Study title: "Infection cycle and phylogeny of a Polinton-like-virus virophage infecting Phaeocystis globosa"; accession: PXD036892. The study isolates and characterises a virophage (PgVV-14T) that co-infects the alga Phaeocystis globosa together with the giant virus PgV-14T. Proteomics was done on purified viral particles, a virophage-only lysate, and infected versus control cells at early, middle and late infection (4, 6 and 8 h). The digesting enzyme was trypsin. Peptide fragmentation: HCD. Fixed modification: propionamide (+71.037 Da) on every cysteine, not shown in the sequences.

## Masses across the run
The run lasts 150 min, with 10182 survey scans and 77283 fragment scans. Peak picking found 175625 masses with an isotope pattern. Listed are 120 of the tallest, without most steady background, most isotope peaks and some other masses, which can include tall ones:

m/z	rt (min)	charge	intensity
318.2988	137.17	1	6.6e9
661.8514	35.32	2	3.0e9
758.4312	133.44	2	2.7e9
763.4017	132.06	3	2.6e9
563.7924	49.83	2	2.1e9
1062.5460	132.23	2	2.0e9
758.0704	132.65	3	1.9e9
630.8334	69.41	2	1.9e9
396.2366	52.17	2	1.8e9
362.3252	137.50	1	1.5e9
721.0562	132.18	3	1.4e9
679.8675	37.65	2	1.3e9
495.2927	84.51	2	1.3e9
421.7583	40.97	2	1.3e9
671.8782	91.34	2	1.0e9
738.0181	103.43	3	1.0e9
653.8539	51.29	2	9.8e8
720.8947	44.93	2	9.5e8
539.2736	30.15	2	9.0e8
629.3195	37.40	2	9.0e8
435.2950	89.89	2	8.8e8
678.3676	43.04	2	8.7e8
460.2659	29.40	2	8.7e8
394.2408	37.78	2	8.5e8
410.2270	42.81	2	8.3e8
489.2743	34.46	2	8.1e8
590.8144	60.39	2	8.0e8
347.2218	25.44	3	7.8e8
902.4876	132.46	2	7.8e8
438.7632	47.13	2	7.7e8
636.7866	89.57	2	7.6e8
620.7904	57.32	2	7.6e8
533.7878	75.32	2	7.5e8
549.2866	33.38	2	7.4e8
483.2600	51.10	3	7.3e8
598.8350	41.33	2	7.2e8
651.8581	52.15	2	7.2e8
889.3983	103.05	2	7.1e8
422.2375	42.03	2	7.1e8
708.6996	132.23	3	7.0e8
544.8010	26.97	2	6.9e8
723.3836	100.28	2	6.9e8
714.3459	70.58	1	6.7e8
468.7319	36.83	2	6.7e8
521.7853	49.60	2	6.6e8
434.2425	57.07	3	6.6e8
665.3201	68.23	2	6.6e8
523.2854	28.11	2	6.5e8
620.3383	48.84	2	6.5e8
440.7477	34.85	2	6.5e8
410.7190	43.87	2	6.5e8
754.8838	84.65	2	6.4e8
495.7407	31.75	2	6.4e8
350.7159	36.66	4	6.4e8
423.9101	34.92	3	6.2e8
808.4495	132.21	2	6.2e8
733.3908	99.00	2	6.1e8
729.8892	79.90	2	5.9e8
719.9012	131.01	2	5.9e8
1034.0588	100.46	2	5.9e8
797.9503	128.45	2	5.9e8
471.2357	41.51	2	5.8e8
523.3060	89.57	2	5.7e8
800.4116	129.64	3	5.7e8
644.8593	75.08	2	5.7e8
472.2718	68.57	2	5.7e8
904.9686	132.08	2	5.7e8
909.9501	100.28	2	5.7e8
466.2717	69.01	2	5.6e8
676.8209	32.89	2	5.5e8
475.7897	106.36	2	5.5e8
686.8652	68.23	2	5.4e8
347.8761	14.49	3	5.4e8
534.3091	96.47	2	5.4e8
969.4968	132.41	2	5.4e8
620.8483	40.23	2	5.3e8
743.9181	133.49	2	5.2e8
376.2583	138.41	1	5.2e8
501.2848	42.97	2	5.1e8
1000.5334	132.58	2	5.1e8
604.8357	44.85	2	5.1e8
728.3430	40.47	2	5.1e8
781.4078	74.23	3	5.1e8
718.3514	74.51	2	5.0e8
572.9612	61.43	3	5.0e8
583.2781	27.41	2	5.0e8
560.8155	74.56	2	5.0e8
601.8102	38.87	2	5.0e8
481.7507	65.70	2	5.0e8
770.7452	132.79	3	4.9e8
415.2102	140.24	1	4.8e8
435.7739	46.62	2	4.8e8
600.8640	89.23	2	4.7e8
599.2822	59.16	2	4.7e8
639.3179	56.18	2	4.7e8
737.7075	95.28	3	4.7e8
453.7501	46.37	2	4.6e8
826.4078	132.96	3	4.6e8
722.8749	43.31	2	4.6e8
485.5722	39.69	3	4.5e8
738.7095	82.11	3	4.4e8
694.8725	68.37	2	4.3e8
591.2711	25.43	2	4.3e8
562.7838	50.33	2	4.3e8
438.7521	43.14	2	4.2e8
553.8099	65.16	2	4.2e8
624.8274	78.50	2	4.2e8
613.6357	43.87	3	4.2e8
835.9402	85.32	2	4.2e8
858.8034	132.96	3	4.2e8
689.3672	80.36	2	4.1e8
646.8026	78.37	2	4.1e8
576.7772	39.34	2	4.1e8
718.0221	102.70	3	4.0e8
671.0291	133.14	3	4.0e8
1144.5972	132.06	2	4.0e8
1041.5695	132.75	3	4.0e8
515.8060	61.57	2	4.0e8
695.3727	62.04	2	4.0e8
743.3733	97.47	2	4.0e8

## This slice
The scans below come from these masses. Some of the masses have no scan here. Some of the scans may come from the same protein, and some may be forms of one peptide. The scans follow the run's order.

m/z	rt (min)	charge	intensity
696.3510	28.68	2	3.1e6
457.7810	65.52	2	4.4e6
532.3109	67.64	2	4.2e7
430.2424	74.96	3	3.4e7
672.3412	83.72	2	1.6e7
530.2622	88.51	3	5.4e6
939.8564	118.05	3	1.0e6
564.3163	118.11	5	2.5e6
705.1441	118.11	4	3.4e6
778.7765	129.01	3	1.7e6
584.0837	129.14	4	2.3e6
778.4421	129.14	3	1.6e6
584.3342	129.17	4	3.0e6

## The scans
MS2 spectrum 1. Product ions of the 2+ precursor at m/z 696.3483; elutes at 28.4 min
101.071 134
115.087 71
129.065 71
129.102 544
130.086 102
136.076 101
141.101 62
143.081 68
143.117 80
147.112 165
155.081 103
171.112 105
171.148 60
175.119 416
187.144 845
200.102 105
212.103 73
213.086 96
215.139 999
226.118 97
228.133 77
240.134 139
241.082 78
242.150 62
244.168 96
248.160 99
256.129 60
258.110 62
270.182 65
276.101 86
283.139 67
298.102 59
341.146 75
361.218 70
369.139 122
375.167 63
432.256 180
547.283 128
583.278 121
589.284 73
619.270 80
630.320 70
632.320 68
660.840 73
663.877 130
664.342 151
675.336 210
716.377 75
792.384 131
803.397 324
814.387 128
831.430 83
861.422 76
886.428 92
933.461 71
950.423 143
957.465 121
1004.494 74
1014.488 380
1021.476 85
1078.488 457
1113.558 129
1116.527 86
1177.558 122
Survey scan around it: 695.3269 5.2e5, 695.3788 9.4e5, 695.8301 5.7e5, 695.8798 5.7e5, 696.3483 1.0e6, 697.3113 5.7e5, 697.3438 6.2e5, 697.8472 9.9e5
Call: TLVGAM[Oxidation]QQDASVR
Reliability: confident
From: Uncharacterized protein (PANT1444_LOCUS15274, A0A7S0F0C6, Phaeocystis antarctica)
Peaks accounted for: 101.071 -> imm. Q; 129.065 -> int. GA; 175.119 -> y1; 187.144 -> a2; 215.139 -> b2; 228.133 -> int. VGA; 270.182 -> int. LVG; 276.101 -> int. M[Oxidation]Q; 361.218 -> y3; 375.167 -> int. VGAM[Oxidation]; 432.256 -> y4; 547.283 -> y5; 589.284 -> y11^2+; 675.336 -> y6; 803.397 -> y7; 950.423 -> y8; 1014.488 -> y10-CH4SO; 1021.476 -> y9; 1078.488 -> y10; 1113.558 -> y11-CH4SO; 1177.558 -> y11

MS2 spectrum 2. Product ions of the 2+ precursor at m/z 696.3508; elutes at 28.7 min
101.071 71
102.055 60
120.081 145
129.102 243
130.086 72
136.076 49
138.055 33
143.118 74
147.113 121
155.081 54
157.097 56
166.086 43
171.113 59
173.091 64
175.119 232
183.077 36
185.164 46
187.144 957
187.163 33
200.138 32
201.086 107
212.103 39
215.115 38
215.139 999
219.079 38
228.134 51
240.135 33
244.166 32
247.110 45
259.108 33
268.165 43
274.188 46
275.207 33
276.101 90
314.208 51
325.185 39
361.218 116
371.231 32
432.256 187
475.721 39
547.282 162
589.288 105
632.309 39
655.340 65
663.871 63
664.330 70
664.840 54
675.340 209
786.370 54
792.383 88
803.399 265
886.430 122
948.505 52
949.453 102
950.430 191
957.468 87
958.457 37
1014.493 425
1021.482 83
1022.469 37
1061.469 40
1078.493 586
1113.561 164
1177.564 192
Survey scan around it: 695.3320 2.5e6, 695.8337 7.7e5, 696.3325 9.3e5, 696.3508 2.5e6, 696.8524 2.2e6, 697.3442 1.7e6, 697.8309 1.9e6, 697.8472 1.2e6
The same precursor as scan 1 and at about the same time. Recurring here: scan 1's y4, y5, y6, y7, y8, y10, y11 and y11^2+.
Call: TLVGAM[Oxidation]QQDASVR
Reliability: confident
From: Uncharacterized protein (PANT1444_LOCUS15274, A0A7S0F0C6, Phaeocystis antarctica)
Peaks accounted for: 101.071 -> imm. Q; 129.102 -> int. VG-CO; 157.097 -> int. VG; 175.119 -> y1; 187.144 -> a2; 215.139 -> b2; 219.079 -> int. AM[Oxidation]; 228.134 -> int. VGA; 274.188 -> y2; 276.101 -> int. M[Oxidation]Q; 314.208 -> b3; 361.218 -> y3; 371.231 -> b4; 432.256 -> y4; 475.721 -> y8^2+; 547.282 -> y5; 589.288 -> y11^2+; 675.340 -> y6; 786.370 -> y7-NH3; 803.399 -> y7; 950.430 -> y8; 957.468 -> y9-CH4SO; 1014.493 -> y10-CH4SO; 1061.469 -> y10-NH3; 1078.493 -> y10; 1113.561 -> y11-CH4SO; 1177.564 -> y11

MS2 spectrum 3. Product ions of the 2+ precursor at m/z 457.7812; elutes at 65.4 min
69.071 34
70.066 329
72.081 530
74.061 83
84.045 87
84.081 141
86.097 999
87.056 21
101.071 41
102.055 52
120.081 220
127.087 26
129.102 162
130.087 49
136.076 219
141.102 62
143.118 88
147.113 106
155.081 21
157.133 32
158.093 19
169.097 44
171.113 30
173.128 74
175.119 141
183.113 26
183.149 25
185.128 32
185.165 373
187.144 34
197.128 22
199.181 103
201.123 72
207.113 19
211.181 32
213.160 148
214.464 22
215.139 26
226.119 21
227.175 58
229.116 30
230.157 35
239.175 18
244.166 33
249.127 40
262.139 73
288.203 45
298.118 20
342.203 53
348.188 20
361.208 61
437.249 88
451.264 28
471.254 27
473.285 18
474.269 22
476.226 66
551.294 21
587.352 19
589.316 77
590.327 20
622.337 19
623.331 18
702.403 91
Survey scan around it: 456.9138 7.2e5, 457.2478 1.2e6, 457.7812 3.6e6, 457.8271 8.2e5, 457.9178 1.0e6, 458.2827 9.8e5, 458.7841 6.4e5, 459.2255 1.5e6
Call: VLIIDVDK
Reliability: confident
From: Mitochondrial import inner membrane translocase subunit TIM50 (PANT1444_LOCUS17351, A0A7S0NAI9, Phaeocystis antarctica)
Peaks accounted for: 72.081 -> imm. V; 84.081 -> imm. K-NH3; 86.097 -> imm. L/I; 129.102 -> y1-H2O; 130.087 -> y1-NH3; 147.113 -> y1; 185.165 -> a2; 199.181 -> int. LI-CO; 201.123 -> int. ID-CO; 213.160 -> b2; 227.175 -> int. LI; 229.116 -> int. ID; 262.139 -> y2; 342.203 -> int. IID; 361.208 -> y3; 589.316 -> y5; 702.403 -> y6

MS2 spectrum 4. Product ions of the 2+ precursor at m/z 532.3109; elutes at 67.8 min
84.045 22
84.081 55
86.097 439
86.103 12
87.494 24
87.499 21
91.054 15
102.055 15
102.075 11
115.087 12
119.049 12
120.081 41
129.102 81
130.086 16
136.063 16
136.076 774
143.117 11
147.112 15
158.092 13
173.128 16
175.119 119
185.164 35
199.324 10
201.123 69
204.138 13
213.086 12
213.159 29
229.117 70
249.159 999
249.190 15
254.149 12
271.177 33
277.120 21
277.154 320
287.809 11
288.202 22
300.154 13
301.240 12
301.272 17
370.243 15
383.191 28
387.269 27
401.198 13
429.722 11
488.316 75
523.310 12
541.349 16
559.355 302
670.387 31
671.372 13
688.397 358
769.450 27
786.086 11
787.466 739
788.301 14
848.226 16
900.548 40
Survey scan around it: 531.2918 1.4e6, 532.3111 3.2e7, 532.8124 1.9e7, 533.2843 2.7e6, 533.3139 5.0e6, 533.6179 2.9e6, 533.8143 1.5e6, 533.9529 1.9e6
Call: YIVEATVLR
Reliability: confident
From: Large ribosomal subunit protein bL21c (rpl21, R9ZU32, Phaeocystis globosa)
Peaks accounted for: 84.045 -> imm. E-H2O; 86.097 -> imm. L/I; 102.055 -> imm. E; 136.076 -> imm. Y; 158.092 -> y1-NH3; 173.128 -> int. TV-CO; 175.119 -> y1; 185.164 -> int. IV-CO; 201.123 -> int. TV; 213.159 -> int. IV; 229.117 -> int. VE; 249.159 -> a2; 271.177 -> y2-NH3; 277.154 -> b2; 288.202 -> y2; 300.154 -> int. VEA; 370.243 -> y3-NH3; 387.269 -> y3; 488.316 -> y4; 523.310 -> p-H2O^2+; 541.349 -> y5-H2O; 559.355 -> y5; 670.387 -> y6-H2O; 671.372 -> y6-NH3; 688.397 -> y6; 769.450 -> y7-H2O; 787.466 -> y7; 900.548 -> y8

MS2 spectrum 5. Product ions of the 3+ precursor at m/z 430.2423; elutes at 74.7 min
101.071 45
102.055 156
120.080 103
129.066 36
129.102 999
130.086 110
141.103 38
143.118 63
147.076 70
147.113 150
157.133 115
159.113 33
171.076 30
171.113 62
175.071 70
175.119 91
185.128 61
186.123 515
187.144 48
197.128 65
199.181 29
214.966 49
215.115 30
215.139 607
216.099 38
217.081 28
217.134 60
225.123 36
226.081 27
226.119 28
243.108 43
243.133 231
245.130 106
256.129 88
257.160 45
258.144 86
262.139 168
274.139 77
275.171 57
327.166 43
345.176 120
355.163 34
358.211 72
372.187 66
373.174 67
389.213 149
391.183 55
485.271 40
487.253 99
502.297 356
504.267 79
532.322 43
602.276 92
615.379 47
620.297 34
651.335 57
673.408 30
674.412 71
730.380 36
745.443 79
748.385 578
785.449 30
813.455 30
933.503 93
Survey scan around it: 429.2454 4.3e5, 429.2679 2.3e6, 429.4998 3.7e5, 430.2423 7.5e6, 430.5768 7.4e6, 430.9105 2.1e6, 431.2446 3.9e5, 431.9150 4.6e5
Call: LELGKPFLEDK
Reliability: confident
From: Large ribosomal subunit protein bL21c (rpl21, R9ZU32, Phaeocystis globosa)
Peaks accounted for: 102.055 -> imm. E; 120.080 -> imm. F; 129.102 -> y1-H2O; 130.086 -> y1-NH3; 147.113 -> y1; 215.139 -> a2; 225.123 -> b2-H2O; 243.133 -> b2; 262.139 -> y2; 358.211 -> int. PFL; 373.174 -> y3-H2O; 391.183 -> y3; 487.253 -> int. PFLE; 504.267 -> y4; 651.335 -> y5; 730.380 -> y6-H2O; 748.385 -> y6; 785.449 -> b7; 933.503 -> y8
Likely also present: SSVAIDTIINQK (3+, m/z 430.24): 175.071 -> b2; 274.139 -> b3; 275.171 -> y2; 345.176 -> b4; 389.213 -> y3; 502.297 -> y4; 615.379 -> y5

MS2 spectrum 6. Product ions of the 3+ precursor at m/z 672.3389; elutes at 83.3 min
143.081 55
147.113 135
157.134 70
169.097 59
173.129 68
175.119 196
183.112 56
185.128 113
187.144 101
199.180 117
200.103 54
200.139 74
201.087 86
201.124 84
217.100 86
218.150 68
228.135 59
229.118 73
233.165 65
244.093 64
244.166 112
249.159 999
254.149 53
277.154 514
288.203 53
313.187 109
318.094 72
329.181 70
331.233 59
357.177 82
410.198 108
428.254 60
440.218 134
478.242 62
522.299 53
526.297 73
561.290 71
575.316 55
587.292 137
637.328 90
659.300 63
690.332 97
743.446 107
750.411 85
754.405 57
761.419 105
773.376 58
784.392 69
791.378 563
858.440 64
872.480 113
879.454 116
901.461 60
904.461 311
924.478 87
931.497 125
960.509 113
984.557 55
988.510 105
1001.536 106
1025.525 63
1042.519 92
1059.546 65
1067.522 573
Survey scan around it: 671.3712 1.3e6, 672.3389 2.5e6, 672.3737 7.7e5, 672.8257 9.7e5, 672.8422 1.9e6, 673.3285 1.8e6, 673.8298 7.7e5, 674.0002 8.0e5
Call: no confident match

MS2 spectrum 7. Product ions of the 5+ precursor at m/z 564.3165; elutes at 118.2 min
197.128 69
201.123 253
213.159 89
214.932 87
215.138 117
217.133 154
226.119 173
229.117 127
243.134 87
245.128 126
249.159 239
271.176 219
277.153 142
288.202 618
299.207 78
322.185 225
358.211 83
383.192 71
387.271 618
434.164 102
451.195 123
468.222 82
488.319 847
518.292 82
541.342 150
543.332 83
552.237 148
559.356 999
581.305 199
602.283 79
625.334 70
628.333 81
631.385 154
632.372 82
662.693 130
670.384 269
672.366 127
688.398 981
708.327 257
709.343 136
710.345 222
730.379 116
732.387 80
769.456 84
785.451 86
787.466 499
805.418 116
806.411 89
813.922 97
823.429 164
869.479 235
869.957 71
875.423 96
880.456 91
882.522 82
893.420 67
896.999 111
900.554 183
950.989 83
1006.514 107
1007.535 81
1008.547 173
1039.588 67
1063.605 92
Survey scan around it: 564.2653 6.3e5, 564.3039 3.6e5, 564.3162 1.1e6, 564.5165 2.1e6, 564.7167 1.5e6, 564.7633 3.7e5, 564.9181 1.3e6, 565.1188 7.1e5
Relative to scan 4, this peptide measures about 1753.94 Da heavier. The peaks in common include scan 4's y2, y3, y4, y5, y6, y7 and y8.
Call: QNNKLELGKPFLEDKYIVEATVLR
Reliability: fairly confident
From: Large ribosomal subunit protein bL21c (rpl21, R9ZU32, Phaeocystis globosa)
Peaks accounted for: 201.123 -> int. TV; 213.159 -> int. IV; 215.138 -> int. LE-CO; 217.133 -> int. PF-CO; 229.117 -> int. VE; 243.134 -> int. LE; 245.128 -> int. PF; 249.159 -> int. YI-CO; 271.176 -> y2-NH3; 277.153 -> int. YI; 288.202 -> y2; 299.207 -> int. LGK; 358.211 -> int. PFL; 387.271 -> y3; 468.222 -> b4-NH3; 488.319 -> y4; 541.342 -> y5-H2O; 559.356 -> y5; 581.305 -> b5-NH3; 602.283 -> int. PFLED; 670.384 -> y6-H2O; 688.398 -> y6; 710.345 -> b6-NH3; 730.379 -> int. PFLEDK; 769.456 -> y7-H2O; 787.466 -> y7; 805.418 -> b14-NH3^2+; 813.922 -> b14^2+; 823.429 -> b7-NH3; 880.456 -> b8-NH3; 896.999 -> y15^2+; 900.554 -> y8; 950.989 -> b16-NH3^2+; 1007.535 -> b17-NH3^2+; 1008.547 -> b9-NH3; 1063.605 -> y9

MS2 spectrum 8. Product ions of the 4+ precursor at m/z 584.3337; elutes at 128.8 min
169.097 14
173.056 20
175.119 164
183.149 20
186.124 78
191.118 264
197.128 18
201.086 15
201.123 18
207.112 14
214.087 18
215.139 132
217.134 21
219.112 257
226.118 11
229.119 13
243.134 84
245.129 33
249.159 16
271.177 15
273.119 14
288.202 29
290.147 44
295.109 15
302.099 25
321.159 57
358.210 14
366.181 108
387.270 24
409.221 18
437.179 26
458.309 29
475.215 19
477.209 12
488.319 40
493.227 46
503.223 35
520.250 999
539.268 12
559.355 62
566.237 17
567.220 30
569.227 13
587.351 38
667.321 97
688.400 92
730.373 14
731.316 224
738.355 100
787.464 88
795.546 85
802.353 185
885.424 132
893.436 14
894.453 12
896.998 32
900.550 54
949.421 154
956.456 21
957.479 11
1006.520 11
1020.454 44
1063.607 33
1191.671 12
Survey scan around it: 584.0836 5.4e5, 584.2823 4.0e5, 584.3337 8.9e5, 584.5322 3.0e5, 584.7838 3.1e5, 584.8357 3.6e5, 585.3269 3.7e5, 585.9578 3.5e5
Call: LELGKPFLEDKYIVEATVLR picked at isotope +1
Reliability: confident
From: Large ribosomal subunit protein bL21c (rpl21, R9ZU32, Phaeocystis globosa)
Peaks accounted for: 175.119 -> y1; 215.139 -> a2; 243.134 -> b2; 271.177 -> y2-NH3; 288.202 -> y2; 358.210 -> int. PFL; 387.270 -> y3; 488.319 -> y4; 559.355 -> y5; 587.351 -> y10-H2O^2+; 688.400 -> y6; 730.373 -> int. PFLEDK; 787.464 -> y7; 896.998 -> y15^2+; 900.550 -> y8; 1063.607 -> y9

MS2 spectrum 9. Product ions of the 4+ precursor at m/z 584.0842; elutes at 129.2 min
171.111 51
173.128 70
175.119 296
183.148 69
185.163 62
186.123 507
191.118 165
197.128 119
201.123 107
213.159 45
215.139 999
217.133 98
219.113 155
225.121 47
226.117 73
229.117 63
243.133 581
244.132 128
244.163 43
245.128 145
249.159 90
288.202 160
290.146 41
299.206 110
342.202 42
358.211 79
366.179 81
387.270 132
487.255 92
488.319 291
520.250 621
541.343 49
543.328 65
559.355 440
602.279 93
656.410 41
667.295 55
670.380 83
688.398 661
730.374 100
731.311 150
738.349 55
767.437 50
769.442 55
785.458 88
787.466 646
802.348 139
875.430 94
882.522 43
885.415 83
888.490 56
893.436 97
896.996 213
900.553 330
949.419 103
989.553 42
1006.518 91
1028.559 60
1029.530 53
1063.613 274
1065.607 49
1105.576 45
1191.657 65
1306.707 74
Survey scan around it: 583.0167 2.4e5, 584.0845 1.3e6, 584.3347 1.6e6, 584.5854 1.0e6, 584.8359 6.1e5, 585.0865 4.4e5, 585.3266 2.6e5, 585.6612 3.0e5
Compared with scan 7, the neutral mass is about 484.24 Da lighter. The peaks in common include scan 7's y3, y4, y5, y6, y7, y8, y9 and y15^2+.
Call: LELGKPFLEDKYIVEATVLR
Reliability: confident
From: Large ribosomal subunit protein bL21c (rpl21, R9ZU32, Phaeocystis globosa)
Peaks accounted for: 171.111 -> int. LG; 173.128 -> int. TV-CO; 175.119 -> y1; 185.163 -> int. IV-CO; 186.123 -> int. GK; 201.123 -> int. TV; 213.159 -> int. IV; 215.139 -> a2; 217.133 -> int. PF-CO; 225.121 -> b2-H2O; 229.117 -> int. VE; 243.133 -> b2; 245.128 -> int. PF; 288.202 -> y2; 299.206 -> int. LGK; 342.202 -> int. IVE; 358.211 -> int. PFL; 387.270 -> y3; 487.255 -> int. PFLE; 488.319 -> y4; 559.355 -> y5; 602.279 -> int. PFLED; 688.398 -> y6; 730.374 -> int. PFLEDK; 767.437 -> b7-H2O; 785.458 -> b7; 787.466 -> y7; 896.996 -> y15^2+; 900.553 -> y8; 989.553 -> y17^2+; 1063.613 -> y9

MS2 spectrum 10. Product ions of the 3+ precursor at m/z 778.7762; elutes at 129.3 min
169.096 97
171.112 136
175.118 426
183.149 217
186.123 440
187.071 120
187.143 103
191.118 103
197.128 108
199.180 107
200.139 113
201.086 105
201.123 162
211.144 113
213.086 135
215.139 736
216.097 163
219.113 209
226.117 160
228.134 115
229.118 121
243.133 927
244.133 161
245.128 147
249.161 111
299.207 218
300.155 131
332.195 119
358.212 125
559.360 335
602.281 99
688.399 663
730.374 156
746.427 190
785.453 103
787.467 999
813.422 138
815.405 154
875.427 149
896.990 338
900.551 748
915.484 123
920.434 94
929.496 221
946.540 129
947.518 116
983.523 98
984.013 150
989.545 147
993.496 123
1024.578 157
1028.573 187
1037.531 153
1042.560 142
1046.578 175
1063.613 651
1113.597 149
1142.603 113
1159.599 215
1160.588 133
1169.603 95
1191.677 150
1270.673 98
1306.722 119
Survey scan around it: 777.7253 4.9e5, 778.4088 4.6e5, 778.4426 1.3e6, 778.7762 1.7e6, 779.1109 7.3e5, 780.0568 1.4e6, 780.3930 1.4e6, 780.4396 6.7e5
Call: LELGKPFLEDKYIVEATVLR picked at isotope +1
Reliability: confident
From: Large ribosomal subunit protein bL21c (rpl21, R9ZU32, Phaeocystis globosa)
Peaks accounted for: 171.112 -> int. LG; 175.118 -> y1; 186.123 -> int. GK; 201.086 -> int. EA; 201.123 -> int. TV; 215.139 -> a2; 229.118 -> int. VE; 243.133 -> b2; 245.128 -> int. PF; 299.207 -> int. LGK; 300.155 -> int. ELG; 358.212 -> int. PFL; 559.360 -> y5; 602.281 -> int. PFLED; 688.399 -> y6; 730.374 -> int. PFLEDK; 785.453 -> b7; 787.467 -> y7; 896.990 -> y15^2+; 900.551 -> y8; 989.545 -> y17^2+; 1046.578 -> y9-NH3; 1063.613 -> y9; 1142.603 -> b10; 1306.722 -> y11

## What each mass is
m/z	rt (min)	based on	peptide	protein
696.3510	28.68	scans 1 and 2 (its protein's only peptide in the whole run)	TLVGAM[Oxidation]QQDASVR	Uncharacterized protein (A0A7S0F0C6) (rests on one peptide)
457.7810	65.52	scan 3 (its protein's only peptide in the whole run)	VLIIDVDK	Mitochondrial import inner membrane translocase subunit TIM50 (A0A7S0NAI9) (rests on one peptide)
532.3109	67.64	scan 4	YIVEATVLR	rpl21
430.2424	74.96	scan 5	LELGKPFLEDK	rpl21
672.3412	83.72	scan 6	unknown	-
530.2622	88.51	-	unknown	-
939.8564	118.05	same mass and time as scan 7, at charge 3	QNNKLELGKPFLEDKYIVEATVLR	rpl21
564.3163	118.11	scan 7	QNNKLELGKPFLEDKYIVEATVLR	rpl21
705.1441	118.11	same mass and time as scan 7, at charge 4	QNNKLELGKPFLEDKYIVEATVLR	rpl21
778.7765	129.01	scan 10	LELGKPFLEDKYIVEATVLR picked at isotope +1	rpl21
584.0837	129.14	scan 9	LELGKPFLEDKYIVEATVLR	rpl21
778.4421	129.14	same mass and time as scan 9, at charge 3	LELGKPFLEDKYIVEATVLR	rpl21
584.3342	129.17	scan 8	LELGKPFLEDKYIVEATVLR picked at isotope +1	rpl21

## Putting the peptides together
- Scans 4, 5, 7, 8, 9 and 10: 4 peptides of Large ribosomal subunit protein bL21c (rpl21, R9ZU32, Phaeocystis globosa). These scans cover residues 45-68 of its 116 residues.